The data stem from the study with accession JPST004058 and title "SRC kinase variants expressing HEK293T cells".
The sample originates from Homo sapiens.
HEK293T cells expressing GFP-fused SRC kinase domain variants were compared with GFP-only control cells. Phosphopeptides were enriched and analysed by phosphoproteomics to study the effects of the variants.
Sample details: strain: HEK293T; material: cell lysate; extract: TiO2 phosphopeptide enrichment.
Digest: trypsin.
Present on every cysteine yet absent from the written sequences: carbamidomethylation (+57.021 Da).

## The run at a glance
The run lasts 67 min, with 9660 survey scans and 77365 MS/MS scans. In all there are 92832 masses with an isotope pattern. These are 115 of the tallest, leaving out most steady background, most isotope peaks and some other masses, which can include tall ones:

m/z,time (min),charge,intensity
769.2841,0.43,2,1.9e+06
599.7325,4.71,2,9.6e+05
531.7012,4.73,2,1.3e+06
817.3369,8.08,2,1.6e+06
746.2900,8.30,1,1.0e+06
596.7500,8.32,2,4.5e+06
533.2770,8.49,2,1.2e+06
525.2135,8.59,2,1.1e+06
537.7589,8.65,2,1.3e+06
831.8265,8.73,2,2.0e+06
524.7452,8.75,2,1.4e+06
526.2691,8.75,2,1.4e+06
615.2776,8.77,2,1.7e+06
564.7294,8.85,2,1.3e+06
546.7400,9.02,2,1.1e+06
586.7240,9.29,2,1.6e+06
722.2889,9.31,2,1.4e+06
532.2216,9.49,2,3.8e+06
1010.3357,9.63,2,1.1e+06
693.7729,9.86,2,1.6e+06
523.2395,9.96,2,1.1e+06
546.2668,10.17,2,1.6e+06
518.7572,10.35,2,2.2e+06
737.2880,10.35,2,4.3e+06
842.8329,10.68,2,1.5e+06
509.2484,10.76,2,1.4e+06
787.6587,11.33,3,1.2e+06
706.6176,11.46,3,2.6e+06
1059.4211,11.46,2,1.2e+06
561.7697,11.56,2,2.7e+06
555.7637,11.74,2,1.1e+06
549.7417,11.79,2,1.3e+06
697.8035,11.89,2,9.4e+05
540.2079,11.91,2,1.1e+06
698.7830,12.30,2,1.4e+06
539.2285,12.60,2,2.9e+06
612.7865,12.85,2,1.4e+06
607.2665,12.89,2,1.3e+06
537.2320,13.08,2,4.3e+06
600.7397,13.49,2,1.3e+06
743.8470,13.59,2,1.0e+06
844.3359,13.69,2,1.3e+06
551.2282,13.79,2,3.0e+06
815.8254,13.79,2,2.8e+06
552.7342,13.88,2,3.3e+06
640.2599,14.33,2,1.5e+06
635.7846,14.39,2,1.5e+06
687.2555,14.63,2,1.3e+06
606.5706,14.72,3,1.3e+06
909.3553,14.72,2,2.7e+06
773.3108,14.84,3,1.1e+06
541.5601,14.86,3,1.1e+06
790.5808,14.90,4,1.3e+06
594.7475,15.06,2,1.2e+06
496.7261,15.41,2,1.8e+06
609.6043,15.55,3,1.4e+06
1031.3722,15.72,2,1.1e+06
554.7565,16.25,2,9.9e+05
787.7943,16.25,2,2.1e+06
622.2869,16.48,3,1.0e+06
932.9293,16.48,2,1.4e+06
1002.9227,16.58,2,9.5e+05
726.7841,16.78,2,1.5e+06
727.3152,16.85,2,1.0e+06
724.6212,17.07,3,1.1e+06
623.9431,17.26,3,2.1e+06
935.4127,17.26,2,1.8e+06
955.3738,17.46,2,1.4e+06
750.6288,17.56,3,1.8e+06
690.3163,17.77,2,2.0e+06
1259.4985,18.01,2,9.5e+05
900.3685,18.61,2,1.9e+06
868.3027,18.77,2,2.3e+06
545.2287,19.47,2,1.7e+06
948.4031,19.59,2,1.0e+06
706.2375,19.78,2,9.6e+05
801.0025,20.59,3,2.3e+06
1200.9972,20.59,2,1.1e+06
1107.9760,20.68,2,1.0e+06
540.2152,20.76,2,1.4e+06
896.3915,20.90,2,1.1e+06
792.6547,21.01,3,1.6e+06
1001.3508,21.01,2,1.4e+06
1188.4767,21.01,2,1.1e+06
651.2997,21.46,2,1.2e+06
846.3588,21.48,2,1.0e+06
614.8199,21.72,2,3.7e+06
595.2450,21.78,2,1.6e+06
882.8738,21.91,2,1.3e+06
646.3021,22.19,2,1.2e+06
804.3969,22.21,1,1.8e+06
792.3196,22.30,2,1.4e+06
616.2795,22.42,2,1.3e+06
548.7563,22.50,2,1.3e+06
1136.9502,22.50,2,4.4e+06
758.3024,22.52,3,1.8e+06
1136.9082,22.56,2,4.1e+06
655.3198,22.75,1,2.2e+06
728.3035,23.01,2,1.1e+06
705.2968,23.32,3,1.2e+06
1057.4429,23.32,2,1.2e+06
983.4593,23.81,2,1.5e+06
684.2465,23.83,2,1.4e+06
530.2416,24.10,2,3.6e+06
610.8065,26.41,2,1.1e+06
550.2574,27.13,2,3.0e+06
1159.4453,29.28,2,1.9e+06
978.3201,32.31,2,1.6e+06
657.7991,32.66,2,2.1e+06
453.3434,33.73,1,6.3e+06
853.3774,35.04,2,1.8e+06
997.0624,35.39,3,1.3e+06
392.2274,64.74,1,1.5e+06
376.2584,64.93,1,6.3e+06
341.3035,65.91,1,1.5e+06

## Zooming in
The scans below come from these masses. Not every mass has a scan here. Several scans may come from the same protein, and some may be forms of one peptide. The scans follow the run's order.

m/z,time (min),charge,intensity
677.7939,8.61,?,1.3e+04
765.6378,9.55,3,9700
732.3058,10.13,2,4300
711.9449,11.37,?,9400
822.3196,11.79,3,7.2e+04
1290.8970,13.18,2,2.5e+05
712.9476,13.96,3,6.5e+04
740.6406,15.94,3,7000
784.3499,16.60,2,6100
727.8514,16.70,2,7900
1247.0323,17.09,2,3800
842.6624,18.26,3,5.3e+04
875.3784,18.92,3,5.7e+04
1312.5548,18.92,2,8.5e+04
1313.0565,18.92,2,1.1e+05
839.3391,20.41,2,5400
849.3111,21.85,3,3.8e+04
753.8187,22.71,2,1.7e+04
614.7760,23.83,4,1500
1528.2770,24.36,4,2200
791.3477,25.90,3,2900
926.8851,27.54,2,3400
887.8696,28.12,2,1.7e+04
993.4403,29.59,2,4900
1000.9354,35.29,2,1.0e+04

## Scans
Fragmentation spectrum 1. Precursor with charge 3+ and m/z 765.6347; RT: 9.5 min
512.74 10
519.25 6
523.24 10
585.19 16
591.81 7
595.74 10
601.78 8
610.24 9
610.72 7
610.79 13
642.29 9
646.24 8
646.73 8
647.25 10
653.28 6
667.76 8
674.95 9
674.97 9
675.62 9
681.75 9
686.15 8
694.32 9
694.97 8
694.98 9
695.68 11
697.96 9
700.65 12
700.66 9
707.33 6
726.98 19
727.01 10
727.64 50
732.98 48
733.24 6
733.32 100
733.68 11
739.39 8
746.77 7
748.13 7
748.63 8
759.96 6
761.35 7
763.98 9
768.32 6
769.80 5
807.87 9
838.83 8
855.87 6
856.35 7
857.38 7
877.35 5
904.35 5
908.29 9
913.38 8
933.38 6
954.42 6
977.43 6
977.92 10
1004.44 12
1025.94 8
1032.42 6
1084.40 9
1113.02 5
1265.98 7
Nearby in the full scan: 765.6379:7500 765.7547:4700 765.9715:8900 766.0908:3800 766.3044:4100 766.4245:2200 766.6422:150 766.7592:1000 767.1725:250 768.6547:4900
Matches:
  S(+79.97)SSKDS(+79.97)RPSQAAGDNQGDEAK 30%
  SS(+79.97)SKDS(+79.97)RPSQAAGDNQGDEAK 15%
  S(+79.97)SSKDSRPS(+79.97)QAAGDNQGDEAK 15%
  SSS(+79.97)KDS(+79.97)RPSQAAGDNQGDEAK 15%
Same sequence; the site is what is uncertain.
From: Thyroid hormone receptor-associated protein 3 (THRAP3, Q9Y2W1), if the peptide is right
Interpreted peaks, taking the likeliest candidate: 519.25 (y5), 585.19 (b5), 610.72 (b10^2), 646.24 (b11^2), 681.75 (b12^2), 694.32 (y14^2), 732.98 (prec-98^3), 733.32 (prec-98^3 iso1), 759.96 (prec-17^3), 761.35 (y7), 855.87 (y16^2), 904.35 (y17-18^2), 908.29 (b7), 913.38 (y17^2), 933.38 (y9), 977.43 (y18^2), 977.92 (y18^2 iso1), 1004.44 (y10)

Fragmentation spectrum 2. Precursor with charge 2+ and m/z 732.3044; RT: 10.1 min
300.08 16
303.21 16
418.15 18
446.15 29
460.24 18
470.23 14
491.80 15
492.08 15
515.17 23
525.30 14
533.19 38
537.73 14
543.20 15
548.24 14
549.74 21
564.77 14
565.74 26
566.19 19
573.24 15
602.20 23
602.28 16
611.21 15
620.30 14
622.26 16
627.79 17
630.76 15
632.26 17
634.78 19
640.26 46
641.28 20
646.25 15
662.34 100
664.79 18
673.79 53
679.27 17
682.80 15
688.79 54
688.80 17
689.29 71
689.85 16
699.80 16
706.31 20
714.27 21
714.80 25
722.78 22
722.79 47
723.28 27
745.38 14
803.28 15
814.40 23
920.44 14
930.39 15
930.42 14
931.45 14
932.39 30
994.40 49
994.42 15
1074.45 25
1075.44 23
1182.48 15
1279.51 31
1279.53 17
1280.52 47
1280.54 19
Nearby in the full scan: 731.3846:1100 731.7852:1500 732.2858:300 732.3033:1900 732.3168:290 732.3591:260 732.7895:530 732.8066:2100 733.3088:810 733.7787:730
Matches:
  SPPSTGSTY(+79.97)GSSQK 70%
From: Thyroid hormone receptor-associated protein 3 (THRAP3, Q9Y2W1), if the peptide is right
Interpreted peaks: 470.23 (b5), 640.26 (y12^2), 688.79 (y13^2), 689.29 (y13^2 iso1), 994.40 (y9), 1182.48 (y11), 1279.51 (y12), 1280.52 (y12 iso1)

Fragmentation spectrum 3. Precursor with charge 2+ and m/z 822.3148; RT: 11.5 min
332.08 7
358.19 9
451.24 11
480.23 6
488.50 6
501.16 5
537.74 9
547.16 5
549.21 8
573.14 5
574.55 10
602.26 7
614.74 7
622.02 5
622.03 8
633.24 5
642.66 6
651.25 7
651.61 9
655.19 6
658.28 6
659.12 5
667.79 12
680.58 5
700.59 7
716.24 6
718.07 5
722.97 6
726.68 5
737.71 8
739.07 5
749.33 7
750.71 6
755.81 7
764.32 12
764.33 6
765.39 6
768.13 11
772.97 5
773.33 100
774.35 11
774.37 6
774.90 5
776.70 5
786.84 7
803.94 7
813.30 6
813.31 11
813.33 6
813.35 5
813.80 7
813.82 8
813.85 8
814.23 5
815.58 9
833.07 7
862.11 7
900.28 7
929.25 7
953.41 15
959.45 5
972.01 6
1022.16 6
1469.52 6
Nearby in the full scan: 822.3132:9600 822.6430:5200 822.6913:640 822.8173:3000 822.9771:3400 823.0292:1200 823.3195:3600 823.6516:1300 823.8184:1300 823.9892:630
Matches:
  GSS(+79.97)EEDEDARTPDR 55%
  GS(+79.97)SEEDEDARTPDR 35%
Same sequence; the site is what is uncertain.
From: LEM domain-containing protein 2 (LEMD2, Q8NC56)
Interpreted peaks, taking the likeliest candidate: 480.23 (y8^2), 537.74 (y9^2), 602.26 (y10^2), 658.28 (y11-17^2), 716.24 (b7-98), 773.33 (prec-98^2), 813.31 (prec-18^2), 813.80 (prec-17^2), 814.23 (b7), 929.25 (b8), 959.45 (y8), 1469.52 (b13)

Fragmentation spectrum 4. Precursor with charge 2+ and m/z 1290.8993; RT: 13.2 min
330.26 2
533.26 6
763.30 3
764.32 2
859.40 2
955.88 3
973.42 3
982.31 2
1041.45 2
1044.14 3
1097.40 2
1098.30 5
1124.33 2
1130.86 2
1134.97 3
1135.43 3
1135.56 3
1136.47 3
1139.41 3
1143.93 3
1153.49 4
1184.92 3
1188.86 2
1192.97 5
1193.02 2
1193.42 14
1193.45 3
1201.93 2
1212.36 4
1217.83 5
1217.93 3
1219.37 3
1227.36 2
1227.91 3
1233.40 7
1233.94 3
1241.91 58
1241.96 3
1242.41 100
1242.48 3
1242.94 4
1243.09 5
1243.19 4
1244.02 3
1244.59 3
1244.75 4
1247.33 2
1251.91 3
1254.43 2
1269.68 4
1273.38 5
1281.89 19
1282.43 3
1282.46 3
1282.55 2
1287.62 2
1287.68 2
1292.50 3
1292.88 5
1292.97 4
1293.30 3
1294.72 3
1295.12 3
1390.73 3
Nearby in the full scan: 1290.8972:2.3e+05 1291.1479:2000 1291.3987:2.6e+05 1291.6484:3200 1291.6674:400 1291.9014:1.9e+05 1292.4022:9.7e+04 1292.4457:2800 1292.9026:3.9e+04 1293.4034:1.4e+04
Matches:
  GFEEEHKDS(+79.97)DDDS(+79.97)S(+79.97)DDEQEK 50%
From: Splicing factor 3B subunit 2 (SF3B2, Q13435), if the peptide is right
Interpreted peaks: 533.26 (y4), 1124.33 (y17^2), 1139.41 (b9), 1188.86 (y18^2), 1217.83 (b19^2), 1241.91 (prec-98^2), 1242.41 (prec-98^2 iso1), 1254.43 (b10), 1281.89 (prec-18^2)

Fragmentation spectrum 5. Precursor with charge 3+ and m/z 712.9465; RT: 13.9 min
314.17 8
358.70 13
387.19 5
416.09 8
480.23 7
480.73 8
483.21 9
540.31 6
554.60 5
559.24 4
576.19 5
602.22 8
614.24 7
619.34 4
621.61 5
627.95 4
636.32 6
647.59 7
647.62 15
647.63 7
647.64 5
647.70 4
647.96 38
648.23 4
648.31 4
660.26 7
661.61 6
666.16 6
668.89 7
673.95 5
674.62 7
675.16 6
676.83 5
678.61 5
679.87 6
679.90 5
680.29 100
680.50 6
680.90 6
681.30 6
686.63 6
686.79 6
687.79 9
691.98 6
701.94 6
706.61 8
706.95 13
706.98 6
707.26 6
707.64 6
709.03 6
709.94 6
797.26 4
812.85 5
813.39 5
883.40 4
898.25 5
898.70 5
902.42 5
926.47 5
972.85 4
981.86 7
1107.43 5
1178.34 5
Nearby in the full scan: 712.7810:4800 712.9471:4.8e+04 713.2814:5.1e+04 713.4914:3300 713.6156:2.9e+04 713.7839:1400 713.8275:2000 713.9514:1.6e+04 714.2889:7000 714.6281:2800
Matches:
  AS(+79.97)VRGSS(+79.97)EEDEDARTPDR 20%
  AS(+79.97)VRGS(+79.97)SEEDEDARTPDR 15%
  ASVRGS(+79.97)S(+79.97)EEDEDARTPDR 15%
Same sequence; the site is what is uncertain.
From: LEM domain-containing protein 2 (LEMD2, Q8NC56), if the peptide is right
Interpreted peaks, taking the likeliest candidate: 314.17 (y5-17^2), 387.19 (y3), 480.23 (y8^2), 480.73 (y8^2 iso1), 680.29 (prec-98^3), 706.95 (prec-18^3), 707.26 (prec-17^3), 813.39 (y7-17), 972.85 (b17-18^2), 981.86 (b17^2)

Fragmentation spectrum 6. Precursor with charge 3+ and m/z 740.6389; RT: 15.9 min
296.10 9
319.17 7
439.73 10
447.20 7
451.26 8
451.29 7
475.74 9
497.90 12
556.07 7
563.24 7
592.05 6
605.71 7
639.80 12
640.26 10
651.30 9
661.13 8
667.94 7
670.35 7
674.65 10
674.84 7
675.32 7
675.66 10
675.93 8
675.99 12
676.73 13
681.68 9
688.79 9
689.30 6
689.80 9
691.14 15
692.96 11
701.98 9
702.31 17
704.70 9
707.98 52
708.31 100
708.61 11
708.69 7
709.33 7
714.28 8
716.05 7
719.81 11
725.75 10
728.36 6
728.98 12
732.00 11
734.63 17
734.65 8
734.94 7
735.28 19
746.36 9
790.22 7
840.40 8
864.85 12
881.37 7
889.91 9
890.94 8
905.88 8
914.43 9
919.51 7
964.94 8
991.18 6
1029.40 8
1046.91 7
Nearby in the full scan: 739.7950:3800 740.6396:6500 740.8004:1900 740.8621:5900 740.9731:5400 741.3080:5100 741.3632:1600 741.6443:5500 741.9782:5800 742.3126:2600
Matches:
  KS(+79.97)PVGKS(+79.97)PPSTGSTYGS(+79.97)SQK 15%
  KS(+79.97)PVGKS(+79.97)PPSTGS(+79.97)TYGSSQK 15%
  KS(+79.97)PVGKS(+79.97)PPST(+79.97)GSTYGSSQK 10%
  KS(+79.97)PVGKS(+79.97)PPSTGSTYGSS(+79.97)QK 10%
Same sequence; the site is what is uncertain.
From: Thyroid hormone receptor-associated protein 3 (THRAP3, Q9Y2W1), if the peptide is right
Interpreted peaks, taking the likeliest candidate: 296.10 (b2), 451.26 (b5-98), 563.24 (b10^2), 639.80 (y13-98^2), 640.26 (y12^2), 651.30 (y6-98), 688.79 (y13^2), 707.98 (prec-98^3), 708.31 (prec-98^3 iso1), 734.63 (prec-18^3), 746.36 (b7-98), 864.85 (y16^2), 905.88 (y17-17^2)

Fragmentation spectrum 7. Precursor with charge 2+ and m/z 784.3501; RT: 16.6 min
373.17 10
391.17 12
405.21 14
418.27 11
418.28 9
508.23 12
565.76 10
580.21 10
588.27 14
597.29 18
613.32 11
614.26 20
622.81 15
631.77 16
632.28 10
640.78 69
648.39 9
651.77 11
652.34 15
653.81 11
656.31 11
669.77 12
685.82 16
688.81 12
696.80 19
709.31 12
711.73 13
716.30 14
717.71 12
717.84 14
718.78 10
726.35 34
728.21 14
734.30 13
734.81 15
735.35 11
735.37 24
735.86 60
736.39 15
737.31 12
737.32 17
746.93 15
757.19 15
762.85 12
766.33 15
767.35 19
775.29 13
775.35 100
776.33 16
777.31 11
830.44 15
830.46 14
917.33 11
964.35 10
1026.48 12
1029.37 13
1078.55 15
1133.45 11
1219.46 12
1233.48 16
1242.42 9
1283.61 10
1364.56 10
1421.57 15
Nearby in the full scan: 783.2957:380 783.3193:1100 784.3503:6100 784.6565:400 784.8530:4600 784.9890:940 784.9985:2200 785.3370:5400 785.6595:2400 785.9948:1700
Matches:
  WTSQHS(+79.97)NTQTLGK 75%
  WTSQHSNT(+79.97)QTLGK 15%
Same sequence; the site is what is uncertain.
From: La-related protein 1 (LARP1, Q6PKG0)
Interpreted peaks, taking the likeliest candidate: 418.27 (y4), 588.27 (y10-18^2), 631.77 (y11-18^2), 632.28 (y11-17^2), 640.78 (y11^2), 709.31 (b6-98), 735.37 (prec-98^2), 775.35 (prec-18^2), 830.44 (y8-98), 1233.48 (b10-18), 1283.61 (y12-98), 1364.56 (b11), 1421.57 (b12)

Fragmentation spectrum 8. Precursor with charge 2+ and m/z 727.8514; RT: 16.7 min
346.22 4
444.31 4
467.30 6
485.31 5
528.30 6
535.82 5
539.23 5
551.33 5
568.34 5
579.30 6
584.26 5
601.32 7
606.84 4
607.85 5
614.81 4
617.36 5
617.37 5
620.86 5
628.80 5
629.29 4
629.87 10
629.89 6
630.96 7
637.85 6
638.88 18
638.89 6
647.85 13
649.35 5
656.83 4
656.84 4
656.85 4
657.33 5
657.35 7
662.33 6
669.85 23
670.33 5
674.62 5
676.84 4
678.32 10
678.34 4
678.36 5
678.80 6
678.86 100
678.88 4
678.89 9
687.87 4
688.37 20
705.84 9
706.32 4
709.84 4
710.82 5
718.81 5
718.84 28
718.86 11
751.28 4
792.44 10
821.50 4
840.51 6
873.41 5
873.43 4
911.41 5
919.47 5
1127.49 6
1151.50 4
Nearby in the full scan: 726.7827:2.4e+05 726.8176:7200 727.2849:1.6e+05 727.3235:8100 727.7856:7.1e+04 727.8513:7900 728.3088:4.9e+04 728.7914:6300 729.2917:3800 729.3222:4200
Matches:
  TPRT(+79.97)PRT(+79.97)PQLK 65%
  T(+79.97)PRTPRT(+79.97)PQLK 25%
Same sequence; the site is what is uncertain.
From: La-related protein 1 (LARP1, Q6PKG0)
Interpreted peaks, taking the likeliest candidate: 467.30 (y4-18), 485.31 (y4), 568.34 (y5-98), 628.80 (y9^2), 678.86 (prec-98^2), 718.84 (prec-18^2), 821.50 (y7-98), 919.47 (y7)

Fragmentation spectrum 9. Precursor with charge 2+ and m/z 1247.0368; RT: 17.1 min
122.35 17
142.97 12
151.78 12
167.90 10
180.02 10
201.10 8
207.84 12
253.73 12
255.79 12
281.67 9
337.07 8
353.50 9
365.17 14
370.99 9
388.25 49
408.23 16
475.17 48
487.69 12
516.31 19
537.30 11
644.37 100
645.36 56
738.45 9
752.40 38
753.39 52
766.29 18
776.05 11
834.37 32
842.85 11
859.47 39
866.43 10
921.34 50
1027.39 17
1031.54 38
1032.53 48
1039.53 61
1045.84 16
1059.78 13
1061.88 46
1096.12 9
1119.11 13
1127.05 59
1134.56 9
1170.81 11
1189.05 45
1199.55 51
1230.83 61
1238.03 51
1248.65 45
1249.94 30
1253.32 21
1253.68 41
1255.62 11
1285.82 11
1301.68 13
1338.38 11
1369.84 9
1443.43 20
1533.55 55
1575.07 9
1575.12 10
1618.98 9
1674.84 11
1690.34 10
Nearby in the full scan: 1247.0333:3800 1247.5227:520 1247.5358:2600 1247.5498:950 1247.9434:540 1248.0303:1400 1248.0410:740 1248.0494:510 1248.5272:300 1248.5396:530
Matches:
  AEESSSSSSSSS(+79.97)PTAATSQQQQLK 50%
  AEESSSSSSSS(+79.97)SPTAATSQQQQLK 10%
  AEESSSSSS(+79.97)SSSPTAATSQQQQLK 5%
  AEESSSSSSS(+79.97)SSPTAATSQQQQLK 5%
Same sequence; the site is what is uncertain.
From: Cullin-4B (CUL4B, Q13620), if the peptide is right
Interpreted peaks, taking the likeliest candidate: 388.25 (y3), 516.31 (y4), 644.37 (y5), 859.47 (y7), 921.34 (b10-18), 1031.54 (y9), 1032.53 (y9 iso1), 1238.03 (prec-18^2), 1533.55 (b16)

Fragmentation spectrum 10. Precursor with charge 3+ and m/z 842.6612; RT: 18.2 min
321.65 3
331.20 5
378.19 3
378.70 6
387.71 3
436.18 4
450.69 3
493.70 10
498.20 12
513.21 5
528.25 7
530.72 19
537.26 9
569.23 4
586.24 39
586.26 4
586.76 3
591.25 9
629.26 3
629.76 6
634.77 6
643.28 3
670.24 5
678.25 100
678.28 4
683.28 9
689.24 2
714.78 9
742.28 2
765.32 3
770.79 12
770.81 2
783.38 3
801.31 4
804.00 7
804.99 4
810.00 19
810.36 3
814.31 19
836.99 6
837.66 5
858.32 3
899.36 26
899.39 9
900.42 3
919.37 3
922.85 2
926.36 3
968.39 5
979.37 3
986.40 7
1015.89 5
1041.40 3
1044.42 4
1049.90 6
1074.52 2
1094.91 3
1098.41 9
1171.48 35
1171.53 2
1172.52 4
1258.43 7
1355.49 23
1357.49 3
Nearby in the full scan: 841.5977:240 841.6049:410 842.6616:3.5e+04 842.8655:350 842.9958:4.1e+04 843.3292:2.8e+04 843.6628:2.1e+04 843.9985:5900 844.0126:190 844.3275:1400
Matches:
  HEAPSS(+79.97)PISGQPCGDDQNAS(+79.97)PSK 75%
  HEAPS(+79.97)SPISGQPCGDDQNAS(+79.97)PSK 20%
Same sequence; the site is what is uncertain.
From: Nuclear receptor corepressor 1 (NCOR1, O75376)
Interpreted peaks, taking the likeliest candidate: 331.20 (y3), 493.70 (b9^2), 498.20 (y4), 513.21 (b10-18^2), 537.26 (b11-98^2), 569.23 (y5), 586.24 (b11^2), 591.25 (b6-98), 629.26 (y12-98^2), 634.77 (b12^2), 678.25 (y12^2), 683.28 (y6), 714.78 (b13^2), 742.28 (y13^2), 765.32 (y15-98^2), 770.79 (y14^2), 810.00 (prec-98^3), 814.31 (y15^2), 836.99 (prec-17^3), 858.32 (b16^2), 899.36 (b8), 919.37 (y17^2), 926.36 (y8), 968.39 (b9-18), 979.37 (b18^2), 986.40 (b9), 1041.40 (y9), 1094.91 (y20^2), 1098.41 (y10), 1171.48 (b11), 1258.43 (y11), 1355.49 (y12)

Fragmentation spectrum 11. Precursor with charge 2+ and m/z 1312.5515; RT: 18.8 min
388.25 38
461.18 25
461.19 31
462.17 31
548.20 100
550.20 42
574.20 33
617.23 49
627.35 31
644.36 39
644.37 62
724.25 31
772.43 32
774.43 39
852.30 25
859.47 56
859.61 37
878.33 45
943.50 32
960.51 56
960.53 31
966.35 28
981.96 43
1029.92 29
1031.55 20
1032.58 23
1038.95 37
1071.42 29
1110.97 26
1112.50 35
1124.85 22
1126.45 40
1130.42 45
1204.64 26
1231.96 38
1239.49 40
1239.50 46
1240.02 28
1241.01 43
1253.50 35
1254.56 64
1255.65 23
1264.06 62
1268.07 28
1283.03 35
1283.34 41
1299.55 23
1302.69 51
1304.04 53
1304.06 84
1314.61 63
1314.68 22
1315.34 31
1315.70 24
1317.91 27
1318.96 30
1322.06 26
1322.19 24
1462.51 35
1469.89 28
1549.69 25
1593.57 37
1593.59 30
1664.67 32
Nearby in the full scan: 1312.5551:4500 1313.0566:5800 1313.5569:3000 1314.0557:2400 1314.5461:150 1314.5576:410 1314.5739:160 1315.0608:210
Matches:
  MAEESSSSSSSSS(+79.97)PTAATSQQQQLK 40%
  MAEESSSSSSSS(+79.97)SPTAATSQQQQLK 10%
  MAEESSSSSSS(+79.97)SSPTAATSQQQQLK 10%
  MAEESSSSSSSSSPT(+79.97)AATSQQQQLK 5%
Same sequence; the site is what is uncertain.
From: Cullin-4B (CUL4B, Q13620), if the peptide is right
Interpreted peaks, taking the likeliest candidate: 388.25 (y3), 548.20 (b5), 617.23 (b6-18), 627.35 (y5-17), 644.37 (y5), 772.43 (y6), 859.47 (y7), 878.33 (b9-18), 943.50 (y8-17), 960.51 (y8), 1031.55 (y9), 1038.95 (y20^2), 1304.04 (prec-17^2), 1593.57 (b16)

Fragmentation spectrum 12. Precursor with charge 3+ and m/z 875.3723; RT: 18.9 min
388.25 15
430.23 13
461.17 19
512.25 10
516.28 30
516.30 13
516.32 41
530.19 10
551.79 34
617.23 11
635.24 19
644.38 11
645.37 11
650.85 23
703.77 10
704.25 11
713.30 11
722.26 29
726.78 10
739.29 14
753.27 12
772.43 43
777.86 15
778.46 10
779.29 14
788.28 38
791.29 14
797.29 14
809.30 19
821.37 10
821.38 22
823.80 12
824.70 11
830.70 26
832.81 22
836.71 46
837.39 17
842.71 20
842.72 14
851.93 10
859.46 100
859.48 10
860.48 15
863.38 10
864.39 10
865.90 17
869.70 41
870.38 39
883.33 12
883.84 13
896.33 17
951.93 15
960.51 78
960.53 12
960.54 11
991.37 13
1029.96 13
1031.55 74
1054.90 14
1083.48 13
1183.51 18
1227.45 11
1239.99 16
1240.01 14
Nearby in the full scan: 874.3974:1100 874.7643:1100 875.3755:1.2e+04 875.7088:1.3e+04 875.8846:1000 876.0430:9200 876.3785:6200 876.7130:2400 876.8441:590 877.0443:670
Matches:
  MAEESSSSSSSSS(+79.97)PTAATSQQQQLK 60%
  MAEESSSSSSSS(+79.97)SPTAATSQQQQLK 25%
  MAEESSSSSSS(+79.97)SSPTAATSQQQQLK 10%
Same sequence; the site is what is uncertain.
From: Cullin-4B (CUL4B, Q13620)
Interpreted peaks, taking the likeliest candidate: 388.25 (y3), 430.23 (y7^2), 461.17 (b4), 516.28 (y9^2), 516.32 (y4), 530.19 (b5-18), 551.79 (y10^2), 617.23 (b6-18), 635.24 (b6), 644.38 (y5), 650.85 (y12^2), 704.25 (b7-18), 722.26 (b7), 772.43 (y6), 777.86 (y14^2), 791.29 (b8-18), 809.30 (b8), 821.38 (y15^2), 842.71 (prec-98^3), 859.46 (y7), 869.70 (prec-17^3), 896.33 (b9), 951.93 (y18^2), 960.51 (y8), 1029.96 (y20-18^2), 1031.55 (y9)

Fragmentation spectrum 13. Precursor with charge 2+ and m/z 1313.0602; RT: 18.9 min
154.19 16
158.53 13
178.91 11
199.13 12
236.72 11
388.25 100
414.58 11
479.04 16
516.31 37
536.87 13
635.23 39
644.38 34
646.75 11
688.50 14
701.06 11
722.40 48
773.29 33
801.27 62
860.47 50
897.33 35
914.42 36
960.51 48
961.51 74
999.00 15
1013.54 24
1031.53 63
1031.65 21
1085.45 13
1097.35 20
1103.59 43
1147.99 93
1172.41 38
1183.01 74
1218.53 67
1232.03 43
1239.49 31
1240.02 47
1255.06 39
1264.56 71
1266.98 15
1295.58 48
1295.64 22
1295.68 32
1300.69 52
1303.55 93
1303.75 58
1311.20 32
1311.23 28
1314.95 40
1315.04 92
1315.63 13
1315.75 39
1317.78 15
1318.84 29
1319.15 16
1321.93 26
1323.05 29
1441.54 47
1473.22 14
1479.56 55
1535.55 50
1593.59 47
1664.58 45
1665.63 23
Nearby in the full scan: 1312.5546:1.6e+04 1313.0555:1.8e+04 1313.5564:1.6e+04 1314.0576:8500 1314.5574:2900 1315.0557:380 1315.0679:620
Matches:
  MAEESSSSSSSSS(+79.97)PTAATSQQQQLK with an M+1 precursor 40%
  MAEESSSSSSS(+79.97)SSPTAATSQQQQLK with an M+1 precursor 10%
  MAEESSSSSSSS(+79.97)SPTAATSQQQQLK with an M+1 precursor 10%
  MAEESSSSSS(+79.97)SSSPTAATSQQQQLK with an M+1 precursor 5%
Same sequence; the site is what is uncertain.
From: Cullin-4B (CUL4B, Q13620), if the peptide is right
Interpreted peaks, taking the likeliest candidate: 388.25 (y3), 516.31 (y4), 635.23 (b6), 644.38 (y5), 960.51 (y8), 961.51 (y8 iso1), 1013.54 (y9-18), 1300.69 (y12), 1303.55 (prec-18^2), 1593.59 (b16), 1664.58 (b17)

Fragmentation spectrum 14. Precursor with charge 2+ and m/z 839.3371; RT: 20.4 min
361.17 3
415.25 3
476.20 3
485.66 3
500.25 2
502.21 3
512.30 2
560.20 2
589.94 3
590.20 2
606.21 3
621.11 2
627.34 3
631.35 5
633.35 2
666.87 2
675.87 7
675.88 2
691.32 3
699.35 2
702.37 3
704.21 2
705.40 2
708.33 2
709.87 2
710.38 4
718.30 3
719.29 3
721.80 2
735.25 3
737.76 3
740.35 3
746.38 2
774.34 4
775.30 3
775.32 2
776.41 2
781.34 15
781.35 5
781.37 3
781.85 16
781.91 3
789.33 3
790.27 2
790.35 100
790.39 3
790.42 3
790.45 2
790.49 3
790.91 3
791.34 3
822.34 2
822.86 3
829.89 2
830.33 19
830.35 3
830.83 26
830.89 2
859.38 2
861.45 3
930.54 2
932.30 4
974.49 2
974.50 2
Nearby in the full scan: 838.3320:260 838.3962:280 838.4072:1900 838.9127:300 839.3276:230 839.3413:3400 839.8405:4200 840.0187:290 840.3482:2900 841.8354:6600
Matches:
  ES(+79.97)DYEIDDRDVNK 40%
From: La-related protein 1 (LARP1, Q6PKG0), if the peptide is right
Interpreted peaks: 500.25 (int(IDDR)), 606.21 (b5-98), 631.35 (y5), 691.32 (y11^2), 719.29 (b6-98), 746.38 (y6), 790.35 (prec-98^2), 830.33 (prec-18^2), 830.83 (prec-17^2), 932.30 (b7), 974.49 (y8)

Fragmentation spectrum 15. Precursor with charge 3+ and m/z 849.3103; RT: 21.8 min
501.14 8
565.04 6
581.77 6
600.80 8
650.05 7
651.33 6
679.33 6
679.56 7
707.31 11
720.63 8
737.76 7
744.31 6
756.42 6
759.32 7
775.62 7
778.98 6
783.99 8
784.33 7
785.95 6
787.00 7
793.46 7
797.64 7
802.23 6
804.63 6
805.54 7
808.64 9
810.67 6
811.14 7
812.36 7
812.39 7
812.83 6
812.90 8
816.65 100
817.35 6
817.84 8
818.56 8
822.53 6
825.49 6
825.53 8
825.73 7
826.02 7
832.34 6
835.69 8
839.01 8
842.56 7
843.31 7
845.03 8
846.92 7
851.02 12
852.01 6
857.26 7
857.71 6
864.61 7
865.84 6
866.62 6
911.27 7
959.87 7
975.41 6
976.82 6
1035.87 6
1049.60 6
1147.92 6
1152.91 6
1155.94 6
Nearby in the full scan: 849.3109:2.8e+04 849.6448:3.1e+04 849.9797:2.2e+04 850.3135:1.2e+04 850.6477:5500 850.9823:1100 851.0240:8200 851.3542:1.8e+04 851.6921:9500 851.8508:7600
Matches:
  FS(+79.97)GEEGEIEDDES(+79.97)GTENREEK 30%
  FS(+79.97)GEEGEIEDDESGT(+79.97)ENREEK 15%
  FSGEEGEIEDDES(+79.97)GT(+79.97)ENREEK 15%
Same sequence; the site is what is uncertain.
From: Thyroid hormone receptor-associated protein 3 (THRAP3, Q9Y2W1), if the peptide is right
Interpreted peaks, taking the likeliest candidate: 501.14 (b4), 816.65 (prec-98^3), 843.31 (prec-18^3), 865.84 (y14^2)

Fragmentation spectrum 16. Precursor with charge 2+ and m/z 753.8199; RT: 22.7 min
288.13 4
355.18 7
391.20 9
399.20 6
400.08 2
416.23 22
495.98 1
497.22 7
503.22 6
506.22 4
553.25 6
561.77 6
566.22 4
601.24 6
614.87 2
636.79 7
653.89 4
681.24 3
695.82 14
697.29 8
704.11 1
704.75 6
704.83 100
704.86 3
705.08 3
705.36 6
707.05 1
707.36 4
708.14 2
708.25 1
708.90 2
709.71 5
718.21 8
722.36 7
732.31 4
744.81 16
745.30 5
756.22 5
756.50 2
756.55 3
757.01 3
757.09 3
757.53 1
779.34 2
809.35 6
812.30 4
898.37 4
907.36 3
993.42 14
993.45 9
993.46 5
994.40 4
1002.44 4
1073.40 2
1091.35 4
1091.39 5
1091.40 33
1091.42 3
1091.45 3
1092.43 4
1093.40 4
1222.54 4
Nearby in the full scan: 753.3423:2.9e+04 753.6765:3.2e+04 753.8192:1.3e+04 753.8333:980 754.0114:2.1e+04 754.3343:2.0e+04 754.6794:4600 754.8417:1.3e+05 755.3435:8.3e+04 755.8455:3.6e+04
Matches:
  WTKPSSFS(+79.97)DSER 45%
  WTKPSS(+79.97)FSDSER 40%
  WTKPS(+79.97)SFSDSER 10%
Same sequence; the site is what is uncertain.
From: LEM domain-containing protein 2 (LEMD2, Q8NC56)
Interpreted peaks, taking the likeliest candidate: 288.13 (b2), 391.20 (y3), 399.20 (b3-17), 416.23 (b3), 497.22 (y9-98^2), 506.22 (y4), 553.25 (b10-98^2), 601.24 (y10-18^2), 704.83 (prec-98^2), 744.81 (prec-18^2), 745.30 (prec-17^2), 809.35 (y7-98), 993.42 (y9-98), 1073.40 (y9-18), 1091.40 (y9)

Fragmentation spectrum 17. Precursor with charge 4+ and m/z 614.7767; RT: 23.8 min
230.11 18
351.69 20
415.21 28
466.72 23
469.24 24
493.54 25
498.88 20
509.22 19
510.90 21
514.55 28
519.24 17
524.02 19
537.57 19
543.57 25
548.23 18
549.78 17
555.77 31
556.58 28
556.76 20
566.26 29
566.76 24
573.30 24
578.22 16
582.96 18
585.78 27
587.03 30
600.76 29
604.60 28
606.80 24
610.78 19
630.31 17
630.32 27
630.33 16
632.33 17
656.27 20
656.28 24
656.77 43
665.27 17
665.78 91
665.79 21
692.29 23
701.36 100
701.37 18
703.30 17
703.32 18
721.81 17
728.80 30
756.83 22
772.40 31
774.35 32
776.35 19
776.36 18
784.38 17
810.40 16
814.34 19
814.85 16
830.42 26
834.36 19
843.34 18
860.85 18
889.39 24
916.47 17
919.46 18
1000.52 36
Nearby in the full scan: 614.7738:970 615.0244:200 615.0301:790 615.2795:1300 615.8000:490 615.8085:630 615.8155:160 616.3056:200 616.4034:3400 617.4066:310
Matches:
  S(+79.97)HTSEGAHLDITPNSGAAGNSAGPK 80%
  SHTS(+79.97)EGAHLDITPNSGAAGNSAGPK 5%
Same sequence; the site is what is uncertain.
From: Protein NDRG1 (NDRG1, Q92597)
Interpreted peaks, taking the likeliest candidate: 415.21 (y10^2), 509.22 (b10-98^2), 555.77 (y13-17^2), 573.30 (y6), 630.32 (y7), 656.27 (b12-18^2), 665.27 (b12^2), 701.36 (y8), 772.40 (y9), 814.34 (b15^2)

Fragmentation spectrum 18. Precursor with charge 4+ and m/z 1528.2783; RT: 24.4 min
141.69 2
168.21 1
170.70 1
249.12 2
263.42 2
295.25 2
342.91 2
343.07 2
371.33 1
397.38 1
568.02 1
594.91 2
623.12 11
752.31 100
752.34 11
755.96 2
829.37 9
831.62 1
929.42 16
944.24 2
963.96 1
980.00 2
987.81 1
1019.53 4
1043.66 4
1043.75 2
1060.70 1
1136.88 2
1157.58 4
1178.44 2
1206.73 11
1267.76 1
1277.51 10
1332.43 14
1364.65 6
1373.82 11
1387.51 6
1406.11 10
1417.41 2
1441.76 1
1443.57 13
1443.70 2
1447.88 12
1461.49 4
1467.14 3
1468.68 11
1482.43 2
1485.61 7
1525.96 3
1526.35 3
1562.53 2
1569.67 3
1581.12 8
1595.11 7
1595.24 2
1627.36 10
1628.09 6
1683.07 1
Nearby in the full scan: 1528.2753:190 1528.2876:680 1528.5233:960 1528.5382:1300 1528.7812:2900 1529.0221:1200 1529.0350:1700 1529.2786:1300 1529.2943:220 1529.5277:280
Matches: unknown

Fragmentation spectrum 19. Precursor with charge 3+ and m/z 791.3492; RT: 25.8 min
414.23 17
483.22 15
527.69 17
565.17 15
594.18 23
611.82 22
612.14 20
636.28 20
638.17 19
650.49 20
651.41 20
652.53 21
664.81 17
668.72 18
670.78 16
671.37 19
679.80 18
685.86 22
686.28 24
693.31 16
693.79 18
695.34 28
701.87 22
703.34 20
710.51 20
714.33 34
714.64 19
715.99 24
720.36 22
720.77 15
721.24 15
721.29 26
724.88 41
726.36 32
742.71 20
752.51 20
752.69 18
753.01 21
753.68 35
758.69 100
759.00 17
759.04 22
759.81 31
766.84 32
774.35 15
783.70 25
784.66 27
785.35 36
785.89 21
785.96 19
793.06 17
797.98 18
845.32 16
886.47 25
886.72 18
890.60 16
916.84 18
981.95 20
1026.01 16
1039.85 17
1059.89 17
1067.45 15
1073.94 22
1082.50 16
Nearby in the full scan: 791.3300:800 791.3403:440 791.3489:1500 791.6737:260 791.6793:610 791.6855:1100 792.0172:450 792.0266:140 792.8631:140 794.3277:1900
Matches: no reliable match

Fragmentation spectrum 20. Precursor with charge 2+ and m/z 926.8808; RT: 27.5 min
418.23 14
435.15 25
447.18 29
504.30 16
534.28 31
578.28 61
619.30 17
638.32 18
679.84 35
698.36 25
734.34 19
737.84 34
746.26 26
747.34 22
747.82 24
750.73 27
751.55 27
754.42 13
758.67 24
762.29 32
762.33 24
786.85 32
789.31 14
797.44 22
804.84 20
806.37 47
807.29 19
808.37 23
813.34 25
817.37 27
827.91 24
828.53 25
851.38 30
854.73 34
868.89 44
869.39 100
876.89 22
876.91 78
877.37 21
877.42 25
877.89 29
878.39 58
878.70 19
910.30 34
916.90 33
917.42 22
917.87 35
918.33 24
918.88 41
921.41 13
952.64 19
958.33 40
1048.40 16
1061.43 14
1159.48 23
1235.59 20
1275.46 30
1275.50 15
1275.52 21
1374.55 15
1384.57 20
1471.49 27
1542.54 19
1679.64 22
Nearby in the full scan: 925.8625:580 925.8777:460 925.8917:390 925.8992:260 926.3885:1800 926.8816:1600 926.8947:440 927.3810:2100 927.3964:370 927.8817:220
Matches:
  LYDSVSS(+79.97)TDGEDSLER 50%
  LYDSVS(+79.97)STDGEDSLER 20%
  LYDSVSST(+79.97)DGEDSLER 15%
Same sequence; the site is what is uncertain.
From: Neurabin-1 (PPP1R9A, Q9ULJ8)
Interpreted peaks, taking the likeliest candidate: 578.28 (b5), 619.30 (y5), 734.34 (b7-98), 877.89 (prec-98^2), 878.39 (prec-98^2 iso1), 917.87 (prec-18^2), 1048.40 (b9), 1275.46 (y11), 1374.55 (y12)

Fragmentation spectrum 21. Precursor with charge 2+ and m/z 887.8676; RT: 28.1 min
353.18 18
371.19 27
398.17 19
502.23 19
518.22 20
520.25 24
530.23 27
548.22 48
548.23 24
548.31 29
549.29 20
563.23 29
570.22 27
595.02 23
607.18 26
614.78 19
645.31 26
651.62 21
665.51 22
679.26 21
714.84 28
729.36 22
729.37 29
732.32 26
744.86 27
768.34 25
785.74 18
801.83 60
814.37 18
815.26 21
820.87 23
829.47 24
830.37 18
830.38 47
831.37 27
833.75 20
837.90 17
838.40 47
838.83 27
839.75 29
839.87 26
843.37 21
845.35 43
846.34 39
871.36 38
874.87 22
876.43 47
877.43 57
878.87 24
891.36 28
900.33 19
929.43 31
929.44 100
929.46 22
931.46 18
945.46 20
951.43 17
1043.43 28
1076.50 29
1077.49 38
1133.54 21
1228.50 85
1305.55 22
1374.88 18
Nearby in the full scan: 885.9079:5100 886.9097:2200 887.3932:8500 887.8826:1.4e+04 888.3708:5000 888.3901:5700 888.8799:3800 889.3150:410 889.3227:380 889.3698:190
Matches:
  ATSSSNPSS(+79.97)PAPDWYK 90%
From: Transcriptional regulator ATRX (ATRX, P46100)
Interpreted peaks: 548.23 (b6), 732.32 (b8), 801.83 (y14^2), 876.43 (y7), 878.87 (prec-18^2), 1043.43 (y8)

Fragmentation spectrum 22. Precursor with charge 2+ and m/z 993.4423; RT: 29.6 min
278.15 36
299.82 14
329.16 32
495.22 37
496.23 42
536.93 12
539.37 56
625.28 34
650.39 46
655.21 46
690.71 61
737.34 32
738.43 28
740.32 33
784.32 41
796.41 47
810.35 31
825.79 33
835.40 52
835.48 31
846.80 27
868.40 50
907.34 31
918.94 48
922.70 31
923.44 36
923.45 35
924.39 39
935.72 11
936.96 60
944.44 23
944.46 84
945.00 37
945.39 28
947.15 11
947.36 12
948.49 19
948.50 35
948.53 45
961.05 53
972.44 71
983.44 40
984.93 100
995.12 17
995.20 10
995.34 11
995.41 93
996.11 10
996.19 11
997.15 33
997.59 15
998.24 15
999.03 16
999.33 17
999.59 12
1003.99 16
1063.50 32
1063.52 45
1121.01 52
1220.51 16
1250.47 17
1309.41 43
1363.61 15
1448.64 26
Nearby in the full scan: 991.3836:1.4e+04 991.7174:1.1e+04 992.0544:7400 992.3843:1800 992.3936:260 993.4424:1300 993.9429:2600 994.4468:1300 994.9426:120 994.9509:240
Matches:
  T(+79.97)PVKLESIDGNEEESMK 80%
  TPVKLES(+79.97)IDGNEEESMK 10%
Same sequence; the site is what is uncertain.
From: Gem-associated protein 5 (GEMIN5, Q8TEQ6)
Interpreted peaks, taking the likeliest candidate: 278.15 (y2), 650.39 (b6-98), 835.40 (b7), 944.46 (prec-98^2), 984.93 (prec-17^2), 1063.50 (b9), 1220.51 (y11-18), 1363.61 (b12)

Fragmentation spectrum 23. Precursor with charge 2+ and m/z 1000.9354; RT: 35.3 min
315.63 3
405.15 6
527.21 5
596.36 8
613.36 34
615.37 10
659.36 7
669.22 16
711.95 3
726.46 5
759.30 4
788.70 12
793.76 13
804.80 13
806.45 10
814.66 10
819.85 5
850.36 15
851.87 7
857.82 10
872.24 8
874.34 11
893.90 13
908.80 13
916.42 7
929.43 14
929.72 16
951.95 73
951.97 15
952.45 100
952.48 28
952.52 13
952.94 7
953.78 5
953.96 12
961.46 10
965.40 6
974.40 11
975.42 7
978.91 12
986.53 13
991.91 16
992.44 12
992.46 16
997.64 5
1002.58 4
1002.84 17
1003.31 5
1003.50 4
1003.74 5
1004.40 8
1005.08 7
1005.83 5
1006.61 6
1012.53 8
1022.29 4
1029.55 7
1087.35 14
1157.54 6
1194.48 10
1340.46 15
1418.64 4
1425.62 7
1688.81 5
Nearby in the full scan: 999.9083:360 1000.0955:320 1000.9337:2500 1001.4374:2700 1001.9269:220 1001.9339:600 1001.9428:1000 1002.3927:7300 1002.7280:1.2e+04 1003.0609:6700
Matches:
  SQSSHS(+79.97)YDDSTLPLIDR 55%
  S(+79.97)QSSHSYDDSTLPLIDR 30%
Same sequence; the site is what is uncertain.
From: Catenin delta-1 (CTNND1, O60716), if the peptide is right
Interpreted peaks, taking the likeliest candidate: 527.21 (b5), 613.36 (y5), 726.46 (y6), 759.30 (b7-98), 874.34 (b8-98), 951.95 (prec-98^2), 952.45 (prec-98^2 iso1), 991.91 (prec-18^2), 1012.53 (y9-17), 1029.55 (y9), 1087.35 (b9)

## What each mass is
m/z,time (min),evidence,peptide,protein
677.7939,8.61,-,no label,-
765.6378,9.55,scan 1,S(+79.97)SSKDS(+79.97)RPSQAAGDNQGDEAK (only a guess),"THRAP3, if the peptide is right"
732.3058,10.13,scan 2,SPPSTGSTY(+79.97)GSSQK (uncertain),"THRAP3, if the peptide is right"
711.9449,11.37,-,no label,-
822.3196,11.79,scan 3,GSS(+79.97)EEDEDARTPDR (site uncertain),LEMD2
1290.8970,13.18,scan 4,GFEEEHKDS(+79.97)DDDS(+79.97)S(+79.97)DDEQEK (uncertain),"SF3B2, if the peptide is right"
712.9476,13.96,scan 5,AS(+79.97)VRGSS(+79.97)EEDEDARTPDR (only a guess),"LEMD2, if the peptide is right"
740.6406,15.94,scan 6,KS(+79.97)PVGKS(+79.97)PPSTGSTYGS(+79.97)SQK (only a guess),"THRAP3, if the peptide is right"
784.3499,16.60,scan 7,WTSQHS(+79.97)NTQTLGK (site uncertain),LARP1
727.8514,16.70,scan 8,TPRT(+79.97)PRT(+79.97)PQLK (site uncertain),LARP1
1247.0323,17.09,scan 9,AEESSSSSSSSS(+79.97)PTAATSQQQQLK (uncertain),"CUL4B, if the peptide is right"
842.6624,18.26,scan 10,HEAPSS(+79.97)PISGQPCGDDQNAS(+79.97)PSK (site uncertain),NCOR1
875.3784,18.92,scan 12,MAEESSSSSSSSS(+79.97)PTAATSQQQQLK (site uncertain),CUL4B
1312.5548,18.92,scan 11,MAEESSSSSSSSS(+79.97)PTAATSQQQQLK (only a guess),"CUL4B, if the peptide is right"
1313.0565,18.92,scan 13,MAEESSSSSSSSS(+79.97)PTAATSQQQQLK with an M+1 precursor (only a guess),"CUL4B, if the peptide is right"
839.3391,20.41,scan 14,ES(+79.97)DYEIDDRDVNK (only a guess),"LARP1, if the peptide is right"
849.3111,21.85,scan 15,FS(+79.97)GEEGEIEDDES(+79.97)GTENREEK (only a guess),"THRAP3, if the peptide is right"
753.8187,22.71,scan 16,WTKPSSFS(+79.97)DSER (site uncertain),LEMD2
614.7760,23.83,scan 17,S(+79.97)HTSEGAHLDITPNSGAAGNSAGPK (site uncertain),NDRG1
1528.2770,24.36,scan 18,no label,-
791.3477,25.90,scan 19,no label,-
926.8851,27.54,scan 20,LYDSVSS(+79.97)TDGEDSLER (site uncertain),PPP1R9A
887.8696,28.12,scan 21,ATSSSNPSS(+79.97)PAPDWYK,ATRX
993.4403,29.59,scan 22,T(+79.97)PVKLESIDGNEEESMK (site uncertain),GEMIN5
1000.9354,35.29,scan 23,SQSSHS(+79.97)YDDSTLPLIDR (uncertain),"CTNND1, if the peptide is right"

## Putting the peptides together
- Scans 3 and 16: 2 peptides of LEM domain-containing protein 2 (LEMD2, Q8NC56). These scans cover residues 137-150 and 492-503 of its 503 residues. Scan 5 may belong here too.
- Scans 7 and 8: 2 peptides of La-related protein 1 (LARP1, Q6PKG0). These scans cover residues 782-792 and 1084-1096 of its 1096 residues. Scan 14 may belong here too.